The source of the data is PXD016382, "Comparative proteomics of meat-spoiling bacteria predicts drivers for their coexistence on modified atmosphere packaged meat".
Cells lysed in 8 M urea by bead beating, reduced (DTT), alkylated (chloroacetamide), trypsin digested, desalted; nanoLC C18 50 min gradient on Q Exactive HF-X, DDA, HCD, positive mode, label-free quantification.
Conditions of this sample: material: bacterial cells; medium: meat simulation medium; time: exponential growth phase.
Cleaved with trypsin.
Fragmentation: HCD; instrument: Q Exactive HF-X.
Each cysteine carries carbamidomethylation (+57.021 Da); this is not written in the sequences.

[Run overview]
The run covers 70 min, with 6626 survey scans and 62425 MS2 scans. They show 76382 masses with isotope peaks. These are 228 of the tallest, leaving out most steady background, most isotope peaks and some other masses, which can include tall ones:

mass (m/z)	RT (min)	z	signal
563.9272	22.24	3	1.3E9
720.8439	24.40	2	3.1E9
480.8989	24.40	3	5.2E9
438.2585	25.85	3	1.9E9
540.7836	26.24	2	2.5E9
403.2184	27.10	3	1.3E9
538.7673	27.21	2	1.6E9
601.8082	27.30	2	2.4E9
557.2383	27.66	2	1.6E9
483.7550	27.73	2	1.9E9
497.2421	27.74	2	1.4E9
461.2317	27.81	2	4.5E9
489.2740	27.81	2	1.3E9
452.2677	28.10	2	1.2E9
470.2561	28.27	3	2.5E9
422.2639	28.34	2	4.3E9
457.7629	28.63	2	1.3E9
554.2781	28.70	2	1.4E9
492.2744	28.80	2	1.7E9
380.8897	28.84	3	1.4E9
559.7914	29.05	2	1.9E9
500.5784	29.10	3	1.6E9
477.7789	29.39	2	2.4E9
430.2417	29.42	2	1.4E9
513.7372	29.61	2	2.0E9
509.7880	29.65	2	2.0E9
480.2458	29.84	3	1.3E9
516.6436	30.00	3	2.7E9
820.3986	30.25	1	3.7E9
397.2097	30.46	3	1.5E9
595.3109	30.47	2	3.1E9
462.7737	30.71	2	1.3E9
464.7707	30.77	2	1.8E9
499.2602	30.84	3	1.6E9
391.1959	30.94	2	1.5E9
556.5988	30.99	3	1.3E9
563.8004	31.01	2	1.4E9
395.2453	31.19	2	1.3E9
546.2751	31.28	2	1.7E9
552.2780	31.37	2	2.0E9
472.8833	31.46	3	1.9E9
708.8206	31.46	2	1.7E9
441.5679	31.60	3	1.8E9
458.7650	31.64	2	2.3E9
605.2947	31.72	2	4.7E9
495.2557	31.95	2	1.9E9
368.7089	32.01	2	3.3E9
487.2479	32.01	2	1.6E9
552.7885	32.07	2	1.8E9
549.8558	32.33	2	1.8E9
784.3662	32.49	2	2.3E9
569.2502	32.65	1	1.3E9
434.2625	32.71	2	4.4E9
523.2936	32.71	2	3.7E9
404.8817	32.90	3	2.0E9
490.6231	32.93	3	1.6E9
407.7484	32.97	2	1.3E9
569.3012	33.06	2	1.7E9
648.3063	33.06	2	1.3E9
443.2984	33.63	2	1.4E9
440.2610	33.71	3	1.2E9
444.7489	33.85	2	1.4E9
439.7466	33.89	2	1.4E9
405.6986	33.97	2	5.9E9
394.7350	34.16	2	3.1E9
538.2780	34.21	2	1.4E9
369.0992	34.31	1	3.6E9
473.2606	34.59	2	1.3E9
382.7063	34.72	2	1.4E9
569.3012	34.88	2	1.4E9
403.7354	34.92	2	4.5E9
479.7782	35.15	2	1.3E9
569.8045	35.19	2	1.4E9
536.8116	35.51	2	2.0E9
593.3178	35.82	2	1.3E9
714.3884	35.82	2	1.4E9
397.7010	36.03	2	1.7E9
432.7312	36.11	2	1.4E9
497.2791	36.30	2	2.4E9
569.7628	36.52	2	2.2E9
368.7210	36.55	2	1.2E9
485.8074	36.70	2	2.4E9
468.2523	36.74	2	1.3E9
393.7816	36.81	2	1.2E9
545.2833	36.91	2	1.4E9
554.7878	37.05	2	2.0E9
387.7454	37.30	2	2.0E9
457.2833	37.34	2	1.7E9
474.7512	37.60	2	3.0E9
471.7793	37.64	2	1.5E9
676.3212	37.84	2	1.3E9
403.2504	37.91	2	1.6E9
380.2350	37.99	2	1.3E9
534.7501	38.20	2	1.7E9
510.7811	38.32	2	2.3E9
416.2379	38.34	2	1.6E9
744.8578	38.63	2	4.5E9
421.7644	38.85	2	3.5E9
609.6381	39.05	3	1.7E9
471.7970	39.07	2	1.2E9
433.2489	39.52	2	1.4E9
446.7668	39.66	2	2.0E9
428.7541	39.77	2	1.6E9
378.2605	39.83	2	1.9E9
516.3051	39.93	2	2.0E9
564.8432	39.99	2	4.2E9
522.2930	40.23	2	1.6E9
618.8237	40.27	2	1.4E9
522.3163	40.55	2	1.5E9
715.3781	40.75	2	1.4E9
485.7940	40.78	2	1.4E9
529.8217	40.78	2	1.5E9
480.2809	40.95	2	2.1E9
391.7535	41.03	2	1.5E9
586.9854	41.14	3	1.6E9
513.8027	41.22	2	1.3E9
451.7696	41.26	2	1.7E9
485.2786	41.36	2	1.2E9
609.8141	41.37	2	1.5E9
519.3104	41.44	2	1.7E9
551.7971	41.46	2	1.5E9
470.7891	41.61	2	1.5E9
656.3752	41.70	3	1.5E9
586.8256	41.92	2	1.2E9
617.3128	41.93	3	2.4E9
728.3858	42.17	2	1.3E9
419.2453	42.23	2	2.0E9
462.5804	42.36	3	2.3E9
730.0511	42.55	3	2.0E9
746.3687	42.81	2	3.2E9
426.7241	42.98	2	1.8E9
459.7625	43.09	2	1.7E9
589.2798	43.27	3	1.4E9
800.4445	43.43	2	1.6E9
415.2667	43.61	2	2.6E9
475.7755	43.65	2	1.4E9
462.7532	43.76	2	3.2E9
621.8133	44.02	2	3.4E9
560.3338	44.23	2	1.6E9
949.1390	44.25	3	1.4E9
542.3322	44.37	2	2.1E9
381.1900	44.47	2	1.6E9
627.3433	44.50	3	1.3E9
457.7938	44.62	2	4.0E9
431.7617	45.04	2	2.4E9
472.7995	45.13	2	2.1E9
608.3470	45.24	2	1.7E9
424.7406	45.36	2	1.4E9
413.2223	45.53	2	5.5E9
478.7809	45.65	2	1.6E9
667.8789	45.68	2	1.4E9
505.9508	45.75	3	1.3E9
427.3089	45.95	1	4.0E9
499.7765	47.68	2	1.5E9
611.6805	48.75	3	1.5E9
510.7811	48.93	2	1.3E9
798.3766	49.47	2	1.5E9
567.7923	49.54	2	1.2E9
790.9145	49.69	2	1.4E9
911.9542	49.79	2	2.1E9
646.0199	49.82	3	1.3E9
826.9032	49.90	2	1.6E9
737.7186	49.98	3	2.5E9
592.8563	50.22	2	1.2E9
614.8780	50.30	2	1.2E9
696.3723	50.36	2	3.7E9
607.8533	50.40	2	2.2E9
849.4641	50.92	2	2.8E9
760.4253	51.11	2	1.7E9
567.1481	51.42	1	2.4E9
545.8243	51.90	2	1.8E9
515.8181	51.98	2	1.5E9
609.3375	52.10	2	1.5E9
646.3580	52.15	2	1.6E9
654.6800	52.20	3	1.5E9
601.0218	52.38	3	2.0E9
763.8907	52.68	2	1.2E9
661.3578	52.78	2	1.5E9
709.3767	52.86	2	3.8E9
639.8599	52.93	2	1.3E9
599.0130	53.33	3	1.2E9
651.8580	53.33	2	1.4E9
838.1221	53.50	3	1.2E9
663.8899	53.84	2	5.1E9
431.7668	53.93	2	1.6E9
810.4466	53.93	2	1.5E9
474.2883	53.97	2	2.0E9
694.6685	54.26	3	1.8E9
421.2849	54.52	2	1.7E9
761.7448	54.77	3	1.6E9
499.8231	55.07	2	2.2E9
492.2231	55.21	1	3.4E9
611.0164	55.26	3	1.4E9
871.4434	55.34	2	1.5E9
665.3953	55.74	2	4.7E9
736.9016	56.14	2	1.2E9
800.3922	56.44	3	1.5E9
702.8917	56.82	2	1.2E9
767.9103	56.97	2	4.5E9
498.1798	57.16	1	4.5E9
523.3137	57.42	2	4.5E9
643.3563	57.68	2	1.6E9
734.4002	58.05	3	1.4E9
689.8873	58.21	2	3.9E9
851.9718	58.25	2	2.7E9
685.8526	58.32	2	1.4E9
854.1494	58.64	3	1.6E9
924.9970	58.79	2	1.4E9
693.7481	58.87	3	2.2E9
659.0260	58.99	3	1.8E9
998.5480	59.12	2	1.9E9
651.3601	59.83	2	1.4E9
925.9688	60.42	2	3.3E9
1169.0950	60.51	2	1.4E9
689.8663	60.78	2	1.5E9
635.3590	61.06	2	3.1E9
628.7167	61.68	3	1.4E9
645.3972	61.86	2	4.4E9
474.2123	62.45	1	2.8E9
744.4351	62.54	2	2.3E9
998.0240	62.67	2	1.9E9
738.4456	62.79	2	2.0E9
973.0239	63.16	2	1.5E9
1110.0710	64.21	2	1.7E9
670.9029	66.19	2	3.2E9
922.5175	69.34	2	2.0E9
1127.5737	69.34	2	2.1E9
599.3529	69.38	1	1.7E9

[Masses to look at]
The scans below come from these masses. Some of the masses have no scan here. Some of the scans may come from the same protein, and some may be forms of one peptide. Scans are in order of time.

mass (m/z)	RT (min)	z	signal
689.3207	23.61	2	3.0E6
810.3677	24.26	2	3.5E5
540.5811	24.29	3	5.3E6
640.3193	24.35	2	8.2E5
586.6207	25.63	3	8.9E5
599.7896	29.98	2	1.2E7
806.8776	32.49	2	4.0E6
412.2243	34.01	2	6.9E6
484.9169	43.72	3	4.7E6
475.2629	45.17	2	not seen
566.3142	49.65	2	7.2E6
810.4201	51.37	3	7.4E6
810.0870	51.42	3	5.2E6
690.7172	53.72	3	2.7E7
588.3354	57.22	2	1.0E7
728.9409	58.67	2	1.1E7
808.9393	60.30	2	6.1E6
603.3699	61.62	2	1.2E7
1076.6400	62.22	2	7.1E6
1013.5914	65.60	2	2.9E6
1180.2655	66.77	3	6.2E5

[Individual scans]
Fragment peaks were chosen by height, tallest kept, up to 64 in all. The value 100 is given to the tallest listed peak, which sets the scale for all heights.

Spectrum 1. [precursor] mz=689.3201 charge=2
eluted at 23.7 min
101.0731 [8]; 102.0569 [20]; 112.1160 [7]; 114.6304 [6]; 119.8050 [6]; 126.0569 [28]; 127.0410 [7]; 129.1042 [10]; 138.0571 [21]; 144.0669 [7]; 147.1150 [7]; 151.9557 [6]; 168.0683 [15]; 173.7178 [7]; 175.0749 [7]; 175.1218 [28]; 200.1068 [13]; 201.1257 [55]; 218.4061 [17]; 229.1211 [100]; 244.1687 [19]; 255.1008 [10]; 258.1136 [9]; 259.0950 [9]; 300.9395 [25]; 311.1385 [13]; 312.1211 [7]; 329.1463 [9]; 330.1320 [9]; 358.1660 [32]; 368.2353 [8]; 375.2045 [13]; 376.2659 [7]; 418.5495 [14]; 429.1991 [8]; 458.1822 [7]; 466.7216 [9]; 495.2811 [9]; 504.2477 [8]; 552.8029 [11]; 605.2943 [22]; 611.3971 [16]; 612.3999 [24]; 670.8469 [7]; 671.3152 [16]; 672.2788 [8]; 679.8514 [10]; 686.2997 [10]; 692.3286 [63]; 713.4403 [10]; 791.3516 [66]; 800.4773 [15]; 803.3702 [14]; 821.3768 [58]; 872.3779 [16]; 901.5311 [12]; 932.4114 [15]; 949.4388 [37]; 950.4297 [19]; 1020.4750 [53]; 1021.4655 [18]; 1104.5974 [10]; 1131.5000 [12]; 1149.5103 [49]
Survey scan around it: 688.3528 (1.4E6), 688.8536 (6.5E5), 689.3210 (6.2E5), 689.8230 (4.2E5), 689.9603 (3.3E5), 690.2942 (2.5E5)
Ranked matches: {"VEEAQESTEAER": "99%"}
Labelled peaks: {"b2": 229.12, "y6": 692.33, "y7": 821.38, "a2": 201.13, "y9": 1020.48, "y10": 1149.51, "y8": 949.44, "b3": 358.17, "y1": 175.12, "y5": 605.29, "immonium E": 102.06, "y8-NH3": 932.41, "y7-H2O": 803.37, "y3": 375.20, "int. AQ": 200.11, "y10-H2O": 1131.50, "b6": 686.30, "int. QE": 258.11, "int. EE": 259.10, "int. EEA": 330.13, "y4": 504.25, "immonium Q": 101.07, "b4": 429.20, "int. EEA-H2O": 312.12}

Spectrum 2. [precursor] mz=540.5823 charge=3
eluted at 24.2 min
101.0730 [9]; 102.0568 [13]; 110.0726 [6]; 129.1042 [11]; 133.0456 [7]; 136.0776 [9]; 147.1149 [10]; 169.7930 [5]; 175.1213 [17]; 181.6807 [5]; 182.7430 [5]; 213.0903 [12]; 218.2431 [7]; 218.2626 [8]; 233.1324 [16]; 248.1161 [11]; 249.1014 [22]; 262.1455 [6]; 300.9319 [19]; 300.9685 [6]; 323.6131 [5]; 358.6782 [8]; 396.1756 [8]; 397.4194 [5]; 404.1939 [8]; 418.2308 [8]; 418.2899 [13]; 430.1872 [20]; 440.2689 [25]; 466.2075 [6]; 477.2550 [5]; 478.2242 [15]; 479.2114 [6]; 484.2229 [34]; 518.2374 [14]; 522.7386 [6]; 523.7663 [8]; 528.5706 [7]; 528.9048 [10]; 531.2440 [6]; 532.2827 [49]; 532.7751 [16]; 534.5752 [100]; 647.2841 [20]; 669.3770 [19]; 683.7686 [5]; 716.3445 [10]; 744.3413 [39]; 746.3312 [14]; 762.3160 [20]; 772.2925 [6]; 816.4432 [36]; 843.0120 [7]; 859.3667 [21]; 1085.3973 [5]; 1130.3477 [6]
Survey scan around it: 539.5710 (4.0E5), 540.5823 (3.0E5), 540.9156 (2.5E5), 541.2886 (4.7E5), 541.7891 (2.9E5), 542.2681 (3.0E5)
Ranked matches: {"QSERPYPDENNDR": "99%"}
Labelled peaks: {"precursor-H2O+++": 534.58, "b6-NH3": 744.34, "b4-NH3": 484.22, "y7": 859.37, "y7++": 430.19, "y6": 762.32, "y5": 647.28, "y1": 175.12, "b8-H2O++": 478.22, "y4": 518.24, "y12++": 746.33, "immonium E": 102.06, "int. PD": 213.09, "a1": 101.07, "immonium Y": 136.08, "y3": 404.19}

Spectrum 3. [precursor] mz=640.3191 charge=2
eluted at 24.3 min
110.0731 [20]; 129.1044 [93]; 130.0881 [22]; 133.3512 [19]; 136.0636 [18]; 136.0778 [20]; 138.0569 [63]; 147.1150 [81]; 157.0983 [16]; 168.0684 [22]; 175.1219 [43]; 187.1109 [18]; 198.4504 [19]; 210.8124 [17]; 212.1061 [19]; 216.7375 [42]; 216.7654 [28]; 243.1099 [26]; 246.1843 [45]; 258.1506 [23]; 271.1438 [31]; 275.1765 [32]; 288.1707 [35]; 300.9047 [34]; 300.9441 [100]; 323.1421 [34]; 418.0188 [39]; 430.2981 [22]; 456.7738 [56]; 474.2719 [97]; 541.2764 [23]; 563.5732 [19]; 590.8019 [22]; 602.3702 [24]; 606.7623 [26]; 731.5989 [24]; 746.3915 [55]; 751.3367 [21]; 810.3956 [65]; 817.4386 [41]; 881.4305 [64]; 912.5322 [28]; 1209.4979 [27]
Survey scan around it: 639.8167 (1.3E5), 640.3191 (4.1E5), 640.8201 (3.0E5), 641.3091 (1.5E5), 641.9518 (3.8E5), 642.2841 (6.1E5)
Ranked matches: {"VGNQAAM(ox)M(ox)GIQK": "95%"}
Labelled peaks: {"a2": 129.10, "y1": 147.12, "y7": 810.40, "y8": 881.43, "y7-CH4SO": 746.39, "y8-CH4SO": 817.44, "y2": 275.18, "b3": 271.14, "b6": 541.28, "y2-NH3": 258.15, "y1-NH3": 130.09, "b2": 157.10}

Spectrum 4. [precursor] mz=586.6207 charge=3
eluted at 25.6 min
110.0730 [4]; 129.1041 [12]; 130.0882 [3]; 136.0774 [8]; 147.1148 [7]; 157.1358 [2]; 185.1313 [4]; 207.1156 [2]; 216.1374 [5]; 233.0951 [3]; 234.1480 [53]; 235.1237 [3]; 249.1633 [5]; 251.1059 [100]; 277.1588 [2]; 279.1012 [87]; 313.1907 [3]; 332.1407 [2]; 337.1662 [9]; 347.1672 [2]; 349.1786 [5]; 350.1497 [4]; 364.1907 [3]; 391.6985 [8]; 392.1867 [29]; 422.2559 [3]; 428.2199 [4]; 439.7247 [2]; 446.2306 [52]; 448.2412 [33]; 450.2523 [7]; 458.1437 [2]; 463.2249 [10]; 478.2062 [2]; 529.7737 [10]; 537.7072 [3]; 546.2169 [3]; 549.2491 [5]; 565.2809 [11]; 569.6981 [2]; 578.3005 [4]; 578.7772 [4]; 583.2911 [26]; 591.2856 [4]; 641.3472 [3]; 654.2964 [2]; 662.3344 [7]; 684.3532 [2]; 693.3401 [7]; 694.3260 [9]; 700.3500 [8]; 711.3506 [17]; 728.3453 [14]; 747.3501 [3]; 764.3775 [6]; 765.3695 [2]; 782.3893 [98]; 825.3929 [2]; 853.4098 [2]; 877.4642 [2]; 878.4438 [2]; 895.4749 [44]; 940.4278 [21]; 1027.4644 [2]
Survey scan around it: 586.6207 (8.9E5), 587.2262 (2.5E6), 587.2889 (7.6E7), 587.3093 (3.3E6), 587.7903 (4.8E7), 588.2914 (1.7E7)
Ranked matches: no confident match

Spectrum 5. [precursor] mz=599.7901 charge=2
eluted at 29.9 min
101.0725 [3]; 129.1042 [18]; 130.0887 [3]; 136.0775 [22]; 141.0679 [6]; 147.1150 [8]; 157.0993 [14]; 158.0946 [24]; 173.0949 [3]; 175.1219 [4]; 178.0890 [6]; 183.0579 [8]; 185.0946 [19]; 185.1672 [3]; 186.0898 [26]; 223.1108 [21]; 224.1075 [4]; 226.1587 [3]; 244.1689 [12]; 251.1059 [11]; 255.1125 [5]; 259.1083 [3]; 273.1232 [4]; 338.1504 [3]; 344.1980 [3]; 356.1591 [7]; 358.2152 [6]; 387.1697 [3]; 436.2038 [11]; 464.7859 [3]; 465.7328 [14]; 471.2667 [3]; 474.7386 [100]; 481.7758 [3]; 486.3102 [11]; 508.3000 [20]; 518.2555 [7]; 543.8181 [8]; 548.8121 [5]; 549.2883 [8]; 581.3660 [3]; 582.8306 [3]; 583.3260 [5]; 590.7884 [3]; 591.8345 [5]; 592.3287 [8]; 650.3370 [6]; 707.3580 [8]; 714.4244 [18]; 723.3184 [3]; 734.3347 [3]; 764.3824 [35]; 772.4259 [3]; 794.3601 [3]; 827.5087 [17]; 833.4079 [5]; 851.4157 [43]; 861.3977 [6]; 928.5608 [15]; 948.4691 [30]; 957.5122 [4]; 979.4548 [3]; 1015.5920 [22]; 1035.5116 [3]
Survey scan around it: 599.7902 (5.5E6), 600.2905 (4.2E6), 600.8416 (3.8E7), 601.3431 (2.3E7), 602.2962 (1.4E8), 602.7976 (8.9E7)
Ranked matches: {"YSPSGGTITCR": "99%"}
Labelled peaks: {"y9++": 474.74, "y8": 851.42, "y7": 764.38, "y9": 948.47, "y1-NH3": 158.09, "immonium Y": 136.08, "a2": 223.11, "int. SP": 185.09, "y9-H2O++": 465.73, "int. SP-CO": 157.10, "b2": 251.11, "y3": 436.20, "y4": 549.29, "y6": 707.36, "y10++": 518.26, "y5": 650.34, "y8-H2O": 833.41, "y1": 175.12, "precursor-H2O++": 590.79, "y10": 1035.51}

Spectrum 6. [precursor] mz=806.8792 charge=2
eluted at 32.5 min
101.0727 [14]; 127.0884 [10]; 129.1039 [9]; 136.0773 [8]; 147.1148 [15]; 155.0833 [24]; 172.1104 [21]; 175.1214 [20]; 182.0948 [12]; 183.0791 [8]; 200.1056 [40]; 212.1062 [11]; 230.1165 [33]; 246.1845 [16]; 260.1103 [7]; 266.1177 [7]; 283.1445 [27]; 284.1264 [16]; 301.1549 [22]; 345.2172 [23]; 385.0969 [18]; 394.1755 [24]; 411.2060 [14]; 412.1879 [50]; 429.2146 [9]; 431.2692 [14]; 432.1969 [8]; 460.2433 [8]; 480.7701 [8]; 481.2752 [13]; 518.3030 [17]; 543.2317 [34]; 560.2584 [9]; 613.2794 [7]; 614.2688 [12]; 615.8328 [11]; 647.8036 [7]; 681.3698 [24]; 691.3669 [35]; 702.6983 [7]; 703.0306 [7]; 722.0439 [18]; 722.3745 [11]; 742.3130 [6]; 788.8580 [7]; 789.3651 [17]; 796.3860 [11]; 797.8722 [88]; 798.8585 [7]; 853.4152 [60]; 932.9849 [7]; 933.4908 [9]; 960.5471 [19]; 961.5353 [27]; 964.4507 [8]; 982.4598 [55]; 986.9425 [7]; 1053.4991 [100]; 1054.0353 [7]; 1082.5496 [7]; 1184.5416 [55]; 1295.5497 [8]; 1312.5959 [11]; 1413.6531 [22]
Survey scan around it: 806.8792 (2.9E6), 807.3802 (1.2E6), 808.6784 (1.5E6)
Ranked matches: {"QATQMAEGDYSGQVK": "99%"}
Labelled peaks: {"y10": 1053.50, "precursor-H2O++": 797.87, "y8": 853.42, "y9": 982.46, "y11": 1184.54, "b4-NH3": 412.19, "b2": 200.11, "b5-NH3": 543.23, "int. TQ": 230.12, "b3-H2O": 283.14, "y6": 681.37, "b3": 301.15, "y13": 1413.65, "a2": 172.11, "y5": 518.30, "b3-NH3": 284.13, "y2": 246.18, "y1": 147.11, "y4": 431.27, "a1": 101.07, "b4-H2O": 411.21, "b2-H2O": 182.09, "b6-NH3": 614.27, "int. TQ-H2O": 212.11, "y12": 1312.60, "y1-H2O": 129.10, "b5": 560.26, "b4": 429.21, "y9-H2O": 964.45, "b2-NH3": 183.08, "immonium Y": 136.08, "int. ATQM": 432.20, "int. QM": 260.11, "y12-H2O++": 647.80, "b6-H2O": 613.28}

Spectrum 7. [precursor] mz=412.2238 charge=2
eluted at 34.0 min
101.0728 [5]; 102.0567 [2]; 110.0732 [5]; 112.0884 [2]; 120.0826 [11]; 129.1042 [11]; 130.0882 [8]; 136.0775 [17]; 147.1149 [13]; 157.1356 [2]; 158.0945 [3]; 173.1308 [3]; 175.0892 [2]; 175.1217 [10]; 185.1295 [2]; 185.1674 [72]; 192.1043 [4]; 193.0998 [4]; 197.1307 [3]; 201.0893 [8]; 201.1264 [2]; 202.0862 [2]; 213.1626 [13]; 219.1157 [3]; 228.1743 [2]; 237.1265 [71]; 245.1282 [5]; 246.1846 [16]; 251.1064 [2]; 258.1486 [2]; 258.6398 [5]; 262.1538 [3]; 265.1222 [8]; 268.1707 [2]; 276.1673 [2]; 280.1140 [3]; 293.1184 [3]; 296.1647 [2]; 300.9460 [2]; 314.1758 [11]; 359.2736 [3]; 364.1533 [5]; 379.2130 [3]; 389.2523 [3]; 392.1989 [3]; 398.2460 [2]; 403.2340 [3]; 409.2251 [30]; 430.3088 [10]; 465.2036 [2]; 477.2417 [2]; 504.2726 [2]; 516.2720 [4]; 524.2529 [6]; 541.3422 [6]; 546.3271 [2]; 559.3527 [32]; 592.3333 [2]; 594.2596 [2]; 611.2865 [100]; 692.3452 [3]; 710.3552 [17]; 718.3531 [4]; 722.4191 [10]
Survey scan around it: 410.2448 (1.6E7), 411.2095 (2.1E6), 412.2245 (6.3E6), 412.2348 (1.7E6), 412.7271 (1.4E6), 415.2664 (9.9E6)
Ranked matches: {"LVSDFSR": "99%"}
Labelled peaks: {"y5": 611.29, "a2": 185.17, "y3": 409.23, "y6": 710.36, "b2": 213.16, "immonium F": 120.08, "y1": 175.12, "y4": 524.25, "y2-NH3": 245.13, "y3-NH3": 392.20, "y6-H2O": 692.35, "y1-NH3": 158.09, "y2": 262.15, "y5-NH3": 594.26, "immonium R-NH3": 112.09}
Apparently also in the isolation window: TYEAIVK (2+, m/z 412.24): y1 147.11, y2 246.18, b2 265.12, y4 430.31, b4 465.20, y5 559.35, y6 722.42

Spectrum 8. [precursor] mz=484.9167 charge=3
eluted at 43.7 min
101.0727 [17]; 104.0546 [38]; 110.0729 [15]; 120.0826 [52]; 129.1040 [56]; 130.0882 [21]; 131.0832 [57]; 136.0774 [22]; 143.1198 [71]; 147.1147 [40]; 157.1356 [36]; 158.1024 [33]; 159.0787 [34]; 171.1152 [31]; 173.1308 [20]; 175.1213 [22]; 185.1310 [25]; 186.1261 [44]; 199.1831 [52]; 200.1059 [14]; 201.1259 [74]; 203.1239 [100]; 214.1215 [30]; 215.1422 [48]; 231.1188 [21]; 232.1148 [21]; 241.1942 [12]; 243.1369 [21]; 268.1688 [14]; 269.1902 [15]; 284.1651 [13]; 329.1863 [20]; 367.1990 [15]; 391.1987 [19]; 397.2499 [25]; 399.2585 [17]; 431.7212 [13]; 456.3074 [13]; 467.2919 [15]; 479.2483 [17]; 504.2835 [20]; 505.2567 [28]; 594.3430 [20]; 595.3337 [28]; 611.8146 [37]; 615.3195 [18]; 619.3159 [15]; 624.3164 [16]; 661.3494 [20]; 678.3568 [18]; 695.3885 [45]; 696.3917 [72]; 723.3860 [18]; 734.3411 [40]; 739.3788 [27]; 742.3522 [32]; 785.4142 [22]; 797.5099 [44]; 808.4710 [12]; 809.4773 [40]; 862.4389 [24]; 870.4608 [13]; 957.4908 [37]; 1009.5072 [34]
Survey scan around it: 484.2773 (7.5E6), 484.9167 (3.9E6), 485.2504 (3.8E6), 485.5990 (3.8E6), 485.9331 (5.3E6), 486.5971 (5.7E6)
Ranked matches: {"MVNVFKDDISER": "99%"}
Labelled peaks: {"a2": 203.12, "immonium F": 120.08, "y6": 734.34, "immonium M": 104.05, "y10++": 611.81, "y8": 1009.51, "y8++": 505.26, "y7": 862.44, "y1": 175.12, "b2": 231.12, "y11++": 661.35, "y4": 504.28, "y3": 391.20, "y5": 619.32, "y7++": 431.72}
Apparently also in the isolation window: IEAAISFVEHNPK (3+, m/z 485.60): y1 147.11, b2 243.14, y5 624.32, y6 723.39, y7 870.46, y8 957.49

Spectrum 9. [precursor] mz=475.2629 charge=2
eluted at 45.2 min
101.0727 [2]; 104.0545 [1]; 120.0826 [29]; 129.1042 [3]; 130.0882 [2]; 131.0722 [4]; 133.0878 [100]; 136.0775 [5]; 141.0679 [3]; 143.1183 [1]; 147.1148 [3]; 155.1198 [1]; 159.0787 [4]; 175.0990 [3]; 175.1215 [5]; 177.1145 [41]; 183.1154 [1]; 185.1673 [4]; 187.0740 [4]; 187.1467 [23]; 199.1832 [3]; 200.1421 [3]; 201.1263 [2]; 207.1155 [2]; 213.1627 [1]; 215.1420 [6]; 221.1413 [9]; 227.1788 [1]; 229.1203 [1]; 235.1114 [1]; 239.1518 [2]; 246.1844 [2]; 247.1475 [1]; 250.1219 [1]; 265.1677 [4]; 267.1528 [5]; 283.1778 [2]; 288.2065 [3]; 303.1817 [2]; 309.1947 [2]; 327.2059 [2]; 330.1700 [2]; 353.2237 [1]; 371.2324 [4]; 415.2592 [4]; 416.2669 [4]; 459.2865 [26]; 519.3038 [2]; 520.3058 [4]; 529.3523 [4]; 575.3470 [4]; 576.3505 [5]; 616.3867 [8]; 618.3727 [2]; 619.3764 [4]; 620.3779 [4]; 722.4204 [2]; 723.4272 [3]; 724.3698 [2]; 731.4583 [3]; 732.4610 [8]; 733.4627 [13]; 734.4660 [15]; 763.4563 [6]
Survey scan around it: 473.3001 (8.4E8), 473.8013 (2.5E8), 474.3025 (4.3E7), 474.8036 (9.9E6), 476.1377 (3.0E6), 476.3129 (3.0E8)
Ranked matches: {"GEFSLIQR": "90%"}
Labelled peaks: {"immonium F": 120.08, "y5": 616.39, "y6": 763.46, "y1": 175.12, "a2": 159.08, "y3": 416.27, "b2": 187.07, "y4": 529.35, "y2": 303.18, "immonium Q": 101.07}

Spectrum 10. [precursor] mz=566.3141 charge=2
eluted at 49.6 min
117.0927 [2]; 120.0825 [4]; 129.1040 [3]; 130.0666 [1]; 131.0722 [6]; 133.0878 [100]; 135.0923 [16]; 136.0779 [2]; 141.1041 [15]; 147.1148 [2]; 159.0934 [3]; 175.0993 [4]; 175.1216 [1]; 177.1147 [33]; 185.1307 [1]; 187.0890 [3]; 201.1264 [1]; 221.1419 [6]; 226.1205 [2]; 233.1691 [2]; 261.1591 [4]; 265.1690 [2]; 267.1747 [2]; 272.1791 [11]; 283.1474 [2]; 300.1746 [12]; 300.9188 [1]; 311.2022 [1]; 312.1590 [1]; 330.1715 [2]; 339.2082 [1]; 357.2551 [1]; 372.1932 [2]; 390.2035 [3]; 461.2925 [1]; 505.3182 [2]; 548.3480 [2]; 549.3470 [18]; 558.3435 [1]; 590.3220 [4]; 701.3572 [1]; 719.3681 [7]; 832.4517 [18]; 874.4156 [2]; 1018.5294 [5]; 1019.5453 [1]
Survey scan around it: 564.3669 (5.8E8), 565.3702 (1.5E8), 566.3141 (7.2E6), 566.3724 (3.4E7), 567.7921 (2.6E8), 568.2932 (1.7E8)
Ranked matches: {"IWLESIENK": "99%"}
Labelled peaks: {"y7": 832.45, "b2": 300.17, "a2": 272.18, "y6": 719.37, "y8": 1018.53, "y2": 261.16, "y5": 590.32, "y1-H2O": 129.10, "immonium W": 159.09, "y3": 390.20, "y1": 147.11, "y3-H2O": 372.19, "int. LES": 330.17, "y6-H2O": 701.36, "int. LES-H2O": 312.16}

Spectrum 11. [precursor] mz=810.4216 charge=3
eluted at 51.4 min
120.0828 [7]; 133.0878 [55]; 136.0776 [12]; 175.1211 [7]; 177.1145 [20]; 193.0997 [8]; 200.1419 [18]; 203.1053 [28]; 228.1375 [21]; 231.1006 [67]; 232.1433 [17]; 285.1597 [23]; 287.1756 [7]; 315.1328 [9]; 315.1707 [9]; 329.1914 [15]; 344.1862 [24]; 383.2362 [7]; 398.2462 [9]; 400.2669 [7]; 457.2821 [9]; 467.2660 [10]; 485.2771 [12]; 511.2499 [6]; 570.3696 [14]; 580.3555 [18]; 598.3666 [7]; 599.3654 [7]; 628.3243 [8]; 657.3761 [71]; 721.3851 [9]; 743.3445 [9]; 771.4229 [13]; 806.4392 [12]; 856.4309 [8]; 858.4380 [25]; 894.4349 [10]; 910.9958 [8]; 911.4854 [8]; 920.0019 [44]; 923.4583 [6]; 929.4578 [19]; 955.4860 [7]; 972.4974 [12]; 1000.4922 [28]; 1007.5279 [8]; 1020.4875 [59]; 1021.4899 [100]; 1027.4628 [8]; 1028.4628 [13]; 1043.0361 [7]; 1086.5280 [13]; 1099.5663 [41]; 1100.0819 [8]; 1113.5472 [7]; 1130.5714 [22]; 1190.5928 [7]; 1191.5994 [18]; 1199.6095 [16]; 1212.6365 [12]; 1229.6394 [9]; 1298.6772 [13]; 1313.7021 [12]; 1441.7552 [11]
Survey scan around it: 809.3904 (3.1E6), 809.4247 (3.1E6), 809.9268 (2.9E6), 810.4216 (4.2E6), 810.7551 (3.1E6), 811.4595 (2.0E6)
Ranked matches: {"TEIIDVDHYIVGTNSNPNTIGR as its M+1 isotope": "99%"}
Labelled peaks: {"y6": 657.38, "b2": 231.10, "a2": 203.11, "b3": 344.19, "y11": 1130.57, "y2": 232.14, "b10": 1199.61, "y6++": 329.19, "b11": 1298.68, "y7": 771.42, "b9": 1086.53, "immonium Y": 136.08, "y9": 972.50, "y12": 1229.64, "y11-NH3": 1113.55, "y1": 175.12, "y19++": 1043.04, "b8": 923.46}

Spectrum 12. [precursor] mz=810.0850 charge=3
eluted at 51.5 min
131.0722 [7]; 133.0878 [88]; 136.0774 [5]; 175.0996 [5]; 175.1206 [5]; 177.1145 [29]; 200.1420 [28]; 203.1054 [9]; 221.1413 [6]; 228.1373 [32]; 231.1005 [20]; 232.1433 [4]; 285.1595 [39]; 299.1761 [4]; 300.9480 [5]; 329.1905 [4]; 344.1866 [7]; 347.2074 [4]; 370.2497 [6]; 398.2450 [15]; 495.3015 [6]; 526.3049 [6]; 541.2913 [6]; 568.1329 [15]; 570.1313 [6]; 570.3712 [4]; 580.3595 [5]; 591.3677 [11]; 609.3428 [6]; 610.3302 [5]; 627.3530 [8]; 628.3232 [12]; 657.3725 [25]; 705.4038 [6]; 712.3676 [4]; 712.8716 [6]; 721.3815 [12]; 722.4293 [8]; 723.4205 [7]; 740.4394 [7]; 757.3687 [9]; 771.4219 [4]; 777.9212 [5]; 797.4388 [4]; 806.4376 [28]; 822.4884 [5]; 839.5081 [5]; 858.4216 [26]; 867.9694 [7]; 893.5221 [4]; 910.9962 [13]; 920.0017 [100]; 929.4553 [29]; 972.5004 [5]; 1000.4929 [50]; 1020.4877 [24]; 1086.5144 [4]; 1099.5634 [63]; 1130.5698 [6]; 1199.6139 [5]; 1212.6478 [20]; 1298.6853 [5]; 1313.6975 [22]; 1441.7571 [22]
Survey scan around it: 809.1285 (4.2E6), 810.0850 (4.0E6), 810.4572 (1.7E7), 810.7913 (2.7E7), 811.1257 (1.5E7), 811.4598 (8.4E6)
Ranked matches: {"TEIIDVDHYIVGTNSNPNTIGR": "90%"}
Labelled peaks: {"y20++": 1099.56, "y6": 657.37, "b2": 231.10, "a2": 203.11, "b3": 344.19, "y11": 1130.57, "b10": 1199.61, "y1": 175.12, "immonium Y": 136.08, "b11": 1298.69, "y9": 972.50, "y7": 771.42, "b9": 1086.51, "y2": 232.14, "y6++": 329.19}

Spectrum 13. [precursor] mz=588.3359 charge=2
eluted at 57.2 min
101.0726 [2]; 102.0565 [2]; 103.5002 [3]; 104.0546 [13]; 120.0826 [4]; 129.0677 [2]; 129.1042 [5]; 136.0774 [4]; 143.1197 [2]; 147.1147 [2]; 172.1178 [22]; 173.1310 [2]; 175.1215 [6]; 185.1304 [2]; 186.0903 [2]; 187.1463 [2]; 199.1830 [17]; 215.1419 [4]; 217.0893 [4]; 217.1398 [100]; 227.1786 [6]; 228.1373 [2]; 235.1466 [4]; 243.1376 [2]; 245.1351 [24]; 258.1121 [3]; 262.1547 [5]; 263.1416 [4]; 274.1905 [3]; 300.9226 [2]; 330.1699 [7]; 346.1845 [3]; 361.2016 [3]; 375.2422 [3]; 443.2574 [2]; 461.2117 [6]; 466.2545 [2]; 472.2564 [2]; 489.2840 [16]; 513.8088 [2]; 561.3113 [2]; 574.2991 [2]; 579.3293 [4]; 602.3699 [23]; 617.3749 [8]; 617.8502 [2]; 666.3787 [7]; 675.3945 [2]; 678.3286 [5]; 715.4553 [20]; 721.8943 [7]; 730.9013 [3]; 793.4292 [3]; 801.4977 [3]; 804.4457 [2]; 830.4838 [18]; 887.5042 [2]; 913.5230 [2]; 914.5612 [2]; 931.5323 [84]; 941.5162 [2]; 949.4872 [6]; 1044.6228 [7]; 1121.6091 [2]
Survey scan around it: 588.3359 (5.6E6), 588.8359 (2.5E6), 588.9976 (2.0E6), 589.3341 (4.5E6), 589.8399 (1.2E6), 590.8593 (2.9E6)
Ranked matches: {"MITDLLNLSR": "99%"}
Labelled peaks: {"a2": 217.14, "y8": 931.53, "b2": 245.14, "y5": 602.37, "y6": 715.46, "y7": 830.48, "int. LL-CO": 199.18, "y4": 489.28, "immonium M": 104.05, "y9": 1044.62, "int. ITD": 330.17, "y1": 175.12, "int. LL": 227.18, "b4": 461.21, "y2": 262.15, "int. IT": 215.14, "precursor-H2O++": 579.33, "b3": 346.18, "y3": 375.24, "int. IT-CO": 187.15, "y8-H2O": 913.52, "y4-NH3": 472.26, "b5": 574.30, "y9-H2O++": 513.81, "int. ITDL": 443.26, "int. LN": 228.14}

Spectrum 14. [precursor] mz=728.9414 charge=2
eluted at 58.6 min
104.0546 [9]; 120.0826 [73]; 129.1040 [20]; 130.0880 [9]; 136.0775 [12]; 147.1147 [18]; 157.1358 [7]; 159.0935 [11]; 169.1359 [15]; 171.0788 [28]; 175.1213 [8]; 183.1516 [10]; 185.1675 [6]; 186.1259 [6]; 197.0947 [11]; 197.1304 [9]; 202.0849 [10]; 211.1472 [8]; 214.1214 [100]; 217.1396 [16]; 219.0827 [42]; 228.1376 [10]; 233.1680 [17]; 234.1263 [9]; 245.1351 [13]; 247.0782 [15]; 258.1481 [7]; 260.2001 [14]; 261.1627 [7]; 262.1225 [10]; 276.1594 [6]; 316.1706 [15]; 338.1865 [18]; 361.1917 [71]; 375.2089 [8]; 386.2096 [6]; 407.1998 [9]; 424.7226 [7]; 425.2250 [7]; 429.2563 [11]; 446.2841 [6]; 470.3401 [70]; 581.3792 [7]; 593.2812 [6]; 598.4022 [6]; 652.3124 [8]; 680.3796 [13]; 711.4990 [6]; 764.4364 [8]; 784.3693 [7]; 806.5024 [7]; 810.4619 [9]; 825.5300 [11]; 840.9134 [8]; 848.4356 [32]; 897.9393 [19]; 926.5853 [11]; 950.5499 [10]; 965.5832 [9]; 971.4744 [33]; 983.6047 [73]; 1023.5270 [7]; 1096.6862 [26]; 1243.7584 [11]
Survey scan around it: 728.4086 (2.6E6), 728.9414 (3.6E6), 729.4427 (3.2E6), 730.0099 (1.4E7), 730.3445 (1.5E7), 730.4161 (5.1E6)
Ranked matches: {"VNFLGTNLQPILK": "99%"}
Labelled peaks: {"b2": 214.12, "y9": 983.60, "immonium F": 120.08, "b3": 361.19, "y4": 470.34, "y10": 1096.69, "y1-H2O": 129.10, "y1": 147.11, "int. FL-CO": 233.17, "y2": 260.20, "y11": 1243.76, "y8": 926.59, "b2-NH3": 197.09, "y7": 825.53, "int. NF": 262.12, "int. NL": 228.14, "int. PI-CO": 183.15, "int. NF-CO": 234.13, "y1-NH3": 130.09, "y9-H2O": 965.58, "int. NFL": 375.21, "int. PI": 211.15, "int. FL": 261.16, "y5-NH3": 581.38, "a2": 186.13, "int. LGTN": 386.21, "y5": 598.40}

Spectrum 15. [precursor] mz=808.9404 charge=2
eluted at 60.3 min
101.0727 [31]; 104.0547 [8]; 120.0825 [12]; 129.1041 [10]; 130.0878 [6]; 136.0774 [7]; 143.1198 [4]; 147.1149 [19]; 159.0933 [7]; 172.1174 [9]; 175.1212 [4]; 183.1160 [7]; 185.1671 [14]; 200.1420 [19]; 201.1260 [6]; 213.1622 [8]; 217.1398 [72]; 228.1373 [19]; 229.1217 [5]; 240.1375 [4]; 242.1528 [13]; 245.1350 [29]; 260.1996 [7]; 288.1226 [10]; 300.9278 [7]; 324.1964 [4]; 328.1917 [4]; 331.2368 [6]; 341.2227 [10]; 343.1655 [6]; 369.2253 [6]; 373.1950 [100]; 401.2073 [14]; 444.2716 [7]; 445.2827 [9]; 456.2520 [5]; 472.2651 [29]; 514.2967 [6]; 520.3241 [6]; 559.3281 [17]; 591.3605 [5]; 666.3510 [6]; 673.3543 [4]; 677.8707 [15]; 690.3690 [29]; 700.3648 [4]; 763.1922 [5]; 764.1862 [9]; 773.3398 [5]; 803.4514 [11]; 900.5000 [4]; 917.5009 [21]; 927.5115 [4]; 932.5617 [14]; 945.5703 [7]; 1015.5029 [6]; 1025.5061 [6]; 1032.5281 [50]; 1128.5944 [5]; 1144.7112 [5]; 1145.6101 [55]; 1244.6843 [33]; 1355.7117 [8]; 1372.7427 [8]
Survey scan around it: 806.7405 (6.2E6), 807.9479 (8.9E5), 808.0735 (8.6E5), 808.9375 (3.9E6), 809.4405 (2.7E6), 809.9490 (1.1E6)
Ranked matches: {"MIQVLDNIMNNAIK": "99%"}
Labelled peaks: {"b3": 373.20, "a2": 217.14, "y10": 1145.61, "y9": 1032.53, "y11": 1244.68, "immonium Q": 101.07, "y6": 690.37, "b2": 245.14, "b4": 472.27, "y8": 917.50, "int. QV": 228.14, "int. QV-CO": 200.14, "y1": 147.11, "y5": 559.33, "y12-H2O++": 677.87, "int. VL-CO": 185.17, "int. IQ": 242.15, "y7": 803.45, "y1-H2O": 129.10, "int. IQV": 341.22, "y4": 445.28, "y12": 1372.74, "immonium M": 104.05, "y12-NH3": 1355.71, "int. VL": 213.16, "y2": 260.20, "a4": 444.27, "y9-NH3": 1015.50, "y1-NH3": 130.09, "int. LD-CO": 201.13, "y3": 331.24, "int. LDN": 343.17, "int. LD": 229.12, "int. QVLD": 456.25, "y10-NH3": 1128.59, "b8": 927.51, "int. VLD": 328.19}

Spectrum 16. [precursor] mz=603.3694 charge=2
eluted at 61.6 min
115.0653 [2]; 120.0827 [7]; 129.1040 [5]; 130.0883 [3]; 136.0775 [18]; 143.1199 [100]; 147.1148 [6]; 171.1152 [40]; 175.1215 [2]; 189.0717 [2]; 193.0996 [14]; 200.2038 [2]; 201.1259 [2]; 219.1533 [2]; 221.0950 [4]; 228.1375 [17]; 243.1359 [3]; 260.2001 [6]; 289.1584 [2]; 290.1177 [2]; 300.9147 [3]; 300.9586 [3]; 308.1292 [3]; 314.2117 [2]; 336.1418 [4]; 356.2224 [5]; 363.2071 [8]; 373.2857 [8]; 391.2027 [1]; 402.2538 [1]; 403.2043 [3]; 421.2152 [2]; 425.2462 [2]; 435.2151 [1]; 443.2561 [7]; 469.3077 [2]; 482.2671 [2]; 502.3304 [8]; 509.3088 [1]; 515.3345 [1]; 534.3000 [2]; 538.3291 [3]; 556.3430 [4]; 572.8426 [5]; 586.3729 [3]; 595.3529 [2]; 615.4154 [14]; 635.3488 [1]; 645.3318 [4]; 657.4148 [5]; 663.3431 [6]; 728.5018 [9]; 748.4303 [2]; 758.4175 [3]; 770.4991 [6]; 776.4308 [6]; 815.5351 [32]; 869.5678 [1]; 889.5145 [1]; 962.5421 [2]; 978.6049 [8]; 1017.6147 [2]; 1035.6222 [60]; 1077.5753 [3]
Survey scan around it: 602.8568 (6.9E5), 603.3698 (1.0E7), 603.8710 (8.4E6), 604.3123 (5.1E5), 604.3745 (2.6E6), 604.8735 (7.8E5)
Ranked matches: {"AVGYSILEILK": "99%"}
Labelled peaks: {"a2": 143.12, "y9": 1035.62, "b2": 171.12, "y7": 815.54, "immonium Y": 136.08, "b3": 228.14, "int. GY-CO": 193.10, "y5": 615.42, "y6": 728.50, "y4": 502.33, "y8": 978.60, "y3": 373.29, "a4": 363.21, "int. SILE": 443.26, "y2": 260.20, "y1": 147.11, "y1-H2O": 129.10, "int. ILE": 356.22, "int. GY": 221.10, "int. GYS": 308.13, "int. LE": 243.14, "y1-NH3": 130.09, "int. ILEI": 469.31, "int. GYSI": 421.22, "int. SIL": 314.21, "int. GYS-H2O": 290.12, "int. SI": 201.13, "y9-H2O": 1017.61, "y9-H2O++": 509.31, "b4": 391.20}

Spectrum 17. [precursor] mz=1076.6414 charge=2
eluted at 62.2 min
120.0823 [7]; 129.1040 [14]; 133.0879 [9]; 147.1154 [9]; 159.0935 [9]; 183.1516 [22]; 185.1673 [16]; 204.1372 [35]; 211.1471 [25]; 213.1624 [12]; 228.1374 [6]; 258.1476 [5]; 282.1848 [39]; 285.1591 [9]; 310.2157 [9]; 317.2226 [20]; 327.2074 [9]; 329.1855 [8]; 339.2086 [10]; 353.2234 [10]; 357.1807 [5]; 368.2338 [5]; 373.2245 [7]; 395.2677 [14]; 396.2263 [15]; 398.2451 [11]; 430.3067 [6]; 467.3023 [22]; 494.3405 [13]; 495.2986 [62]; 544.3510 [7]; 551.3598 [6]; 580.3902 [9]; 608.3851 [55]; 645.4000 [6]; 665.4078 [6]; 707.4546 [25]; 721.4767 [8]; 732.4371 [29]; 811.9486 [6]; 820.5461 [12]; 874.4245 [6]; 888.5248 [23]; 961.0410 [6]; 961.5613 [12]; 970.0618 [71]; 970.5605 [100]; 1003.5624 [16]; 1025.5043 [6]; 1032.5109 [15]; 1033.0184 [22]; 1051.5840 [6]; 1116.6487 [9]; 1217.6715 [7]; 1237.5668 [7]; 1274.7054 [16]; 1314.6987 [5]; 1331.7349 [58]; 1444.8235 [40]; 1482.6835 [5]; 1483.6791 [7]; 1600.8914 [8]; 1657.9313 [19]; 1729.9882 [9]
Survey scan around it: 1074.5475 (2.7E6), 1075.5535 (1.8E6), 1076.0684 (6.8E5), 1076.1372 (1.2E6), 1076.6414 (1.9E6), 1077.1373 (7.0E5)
Ranked matches: {"LVPLAGGVIGGTIDGVSTNLIGK as its M+1 isotope": "99%"}
Labelled peaks: {"y21++ M+1": 970.56, "y21++": 970.06, "int. PLAGGV": 495.30, "y14": 1331.73, "b7": 608.39, "y15": 1444.82, "int. PLA": 282.18, "y2": 204.14, "y7": 732.44, "int. PL": 211.15, "b8": 707.45, "y9": 888.52, "int. PL-CO": 183.15, "y3": 317.22, "y18": 1657.93, "y13": 1274.71, "y10": 1003.56, "a2": 185.17, "int. PLAGG": 396.23, "y1-H2O": 129.10, "b5": 494.34, "b2": 213.16, "b9": 820.55, "int. NLIG": 398.25, "int. PLAG": 339.21, "y1": 147.12, "a7": 580.39, "int. AGGV": 285.16, "b3": 310.22, "y11": 1116.65, "int. GGVI": 327.21, "y17": 1600.89, "int. TNL": 329.19, "y5": 544.35, "int. NL": 228.14, "y6": 645.40, "y4": 430.31, "b6": 551.36, "y21-H2O++": 961.04, "y14-NH3": 1314.70}

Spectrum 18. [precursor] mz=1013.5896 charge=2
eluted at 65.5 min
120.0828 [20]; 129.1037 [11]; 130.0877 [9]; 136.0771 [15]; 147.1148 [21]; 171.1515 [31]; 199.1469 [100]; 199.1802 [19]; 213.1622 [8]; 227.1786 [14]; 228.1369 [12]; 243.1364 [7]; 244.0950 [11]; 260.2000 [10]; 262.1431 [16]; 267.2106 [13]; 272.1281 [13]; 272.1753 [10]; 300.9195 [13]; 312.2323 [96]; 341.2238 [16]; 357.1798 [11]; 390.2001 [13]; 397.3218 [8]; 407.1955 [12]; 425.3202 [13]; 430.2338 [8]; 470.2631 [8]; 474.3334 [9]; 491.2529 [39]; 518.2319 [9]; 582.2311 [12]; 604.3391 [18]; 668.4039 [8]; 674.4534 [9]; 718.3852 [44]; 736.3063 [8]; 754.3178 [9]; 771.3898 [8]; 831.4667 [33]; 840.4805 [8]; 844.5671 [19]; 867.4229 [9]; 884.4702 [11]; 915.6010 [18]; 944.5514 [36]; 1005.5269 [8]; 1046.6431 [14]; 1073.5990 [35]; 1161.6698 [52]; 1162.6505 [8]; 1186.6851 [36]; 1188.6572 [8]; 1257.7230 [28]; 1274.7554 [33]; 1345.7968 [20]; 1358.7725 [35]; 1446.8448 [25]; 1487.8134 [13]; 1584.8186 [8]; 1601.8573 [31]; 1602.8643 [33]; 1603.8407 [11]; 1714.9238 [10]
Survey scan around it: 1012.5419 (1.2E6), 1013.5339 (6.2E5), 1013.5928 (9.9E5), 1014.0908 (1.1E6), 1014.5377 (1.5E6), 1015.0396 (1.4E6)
Ranked matches: {"VVIINETALELLNLTQDK": "99%"}
Labelled peaks: {"b2": 199.15, "b3": 312.23, "y6": 718.39, "y4": 491.25, "y8": 944.55, "y10": 1186.69, "y9": 1073.60, "y12": 1358.77, "y7": 831.47, "y14 M+1": 1602.86, "a2": 171.15, "y14": 1601.86, "y11": 1257.72, "y1": 147.11, "y5": 604.34, "y2": 262.14, "int. IIN": 341.22, "int. II": 227.18, "y3": 390.20, "b4": 425.32, "y13": 1487.81, "int. IN": 228.14, "int. NE": 244.10, "y1-H2O": 129.10, "int. INE": 357.18, "y1-NH3": 130.09, "a4": 397.32, "int. VI": 213.16, "y14-NH3": 1584.82, "b6": 668.40, "int. LE": 243.14}

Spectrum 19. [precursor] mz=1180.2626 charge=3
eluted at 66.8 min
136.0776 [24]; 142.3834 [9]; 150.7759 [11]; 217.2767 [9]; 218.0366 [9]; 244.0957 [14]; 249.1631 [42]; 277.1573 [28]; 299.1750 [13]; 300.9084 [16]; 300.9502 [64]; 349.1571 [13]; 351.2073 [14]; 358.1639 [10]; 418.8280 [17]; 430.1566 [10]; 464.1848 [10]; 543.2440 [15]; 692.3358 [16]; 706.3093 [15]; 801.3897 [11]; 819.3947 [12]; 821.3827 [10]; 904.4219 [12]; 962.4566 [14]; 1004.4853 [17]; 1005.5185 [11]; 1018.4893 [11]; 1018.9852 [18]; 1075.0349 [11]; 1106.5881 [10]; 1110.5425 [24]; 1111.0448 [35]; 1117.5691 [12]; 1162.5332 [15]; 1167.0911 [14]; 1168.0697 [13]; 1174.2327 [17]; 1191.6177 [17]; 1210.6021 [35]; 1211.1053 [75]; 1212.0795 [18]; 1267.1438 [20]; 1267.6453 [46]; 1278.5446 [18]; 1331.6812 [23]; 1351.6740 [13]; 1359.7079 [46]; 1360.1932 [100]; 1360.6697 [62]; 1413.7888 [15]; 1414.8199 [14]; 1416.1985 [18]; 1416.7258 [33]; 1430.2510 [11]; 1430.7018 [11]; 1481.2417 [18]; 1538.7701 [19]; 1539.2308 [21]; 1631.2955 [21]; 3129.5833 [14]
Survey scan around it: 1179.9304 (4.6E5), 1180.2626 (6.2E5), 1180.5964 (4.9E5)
Ranked matches: {"IYGQDELGQ(deam)LSLAINDLSTKVEEAQESTEAER as its M+1 isotope": "65%", "IYGQDELGQLSLAIN(deam)DLSTKVEEAQESTEAER as its M+1 isotope": "15%", "IYGQDELGQLSLAINDLSTKVEEAQESTEAER as its M+2 isotope": "10%"}
The 1 Da shift has two readings: isotope or deamidation.
Labelled peaks for the first candidate: {"y25++": 1360.19, "y22++ M+1": 1211.11, "y23++ M+1": 1267.65, "a2": 249.16, "y20++ M+1": 1111.04, "y22++": 1210.60, "y26++": 1416.73, "b2": 277.16, "immonium Y": 136.08, "y20++": 1110.54, "y24++": 1331.68, "y30++": 1631.30, "y23++": 1267.14, "y28++": 1538.77, "y27++": 1481.24, "y18++ M+1": 1018.99, "y11": 1278.54, "precursor-NH3+++": 1174.23, "y6": 692.34, "b6": 706.31, "y21++": 1167.09, "y25-NH3++": 1351.67, "int. AIN": 299.18, "b7": 819.39, "y19++": 1075.03, "y18++": 1018.49, "b7-H2O": 801.39, "int. DEL": 358.16, "int. YGQD": 464.18, "y7": 821.38}

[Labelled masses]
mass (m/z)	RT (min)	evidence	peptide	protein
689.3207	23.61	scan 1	VEEAQESTEAER	walK
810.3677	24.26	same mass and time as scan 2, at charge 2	QSERPYPDENNDR	walK
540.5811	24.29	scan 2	QSERPYPDENNDR	walK
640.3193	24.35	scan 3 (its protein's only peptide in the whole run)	VGNQAAM(ox)M(ox)GIQK	EcsC family protein (A0AAW9JUZ7) (rests on one peptide)
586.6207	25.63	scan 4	unknown	-
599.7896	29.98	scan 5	YSPSGGTITCR	walK
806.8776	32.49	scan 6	QATQMAEGDYSGQVK	walK
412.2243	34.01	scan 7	LVSDFSR	walK
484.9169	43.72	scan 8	MVNVFKDDISER	walK
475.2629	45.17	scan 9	GEFSLIQR	walK
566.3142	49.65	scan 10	IWLESIENK	walK
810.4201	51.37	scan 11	TEIIDVDHYIVGTNSNPNTIGR as its M+1 isotope	walK
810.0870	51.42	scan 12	TEIIDVDHYIVGTNSNPNTIGR	walK
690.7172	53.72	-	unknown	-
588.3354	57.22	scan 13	MITDLLNLSR	walK
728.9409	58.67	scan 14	VNFLGTNLQPILK	walK
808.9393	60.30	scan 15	MIQVLDNIMNNAIK	walK
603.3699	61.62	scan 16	AVGYSILEILK	walK
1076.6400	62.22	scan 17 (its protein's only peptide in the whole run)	LVPLAGGVIGGTIDGVSTNLIGK as its M+1 isotope	EcsC family protein (A0AAW9JUZ7) (rests on one peptide)
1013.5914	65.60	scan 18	VVIINETALELLNLTQDK	walK
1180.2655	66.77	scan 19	IYGQDELGQ(deam)LSLAINDLSTKVEEAQESTEAER as its M+1 isotope (uncertain)	walK

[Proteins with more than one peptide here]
- Scans 1, 2, 5, 6, 7, 8, 9, 10, 11, 12, 13, 14, 15, 16, 18 and 19: 15 peptides of histidine kinase (walK, A0AAW9JX07). These scans cover residues 42-66, 80-86, 92-113, 129-141, 212-258, 281-309, 341-348, 426-435, 495-519 and 582-590 of its 609 residues.
- Scans 3 and 17: 2 peptides of EcsC family protein (RAK27_07055, A0AAW9JUZ7). These scans cover residues 136-147 and 179-201 of its 210 residues.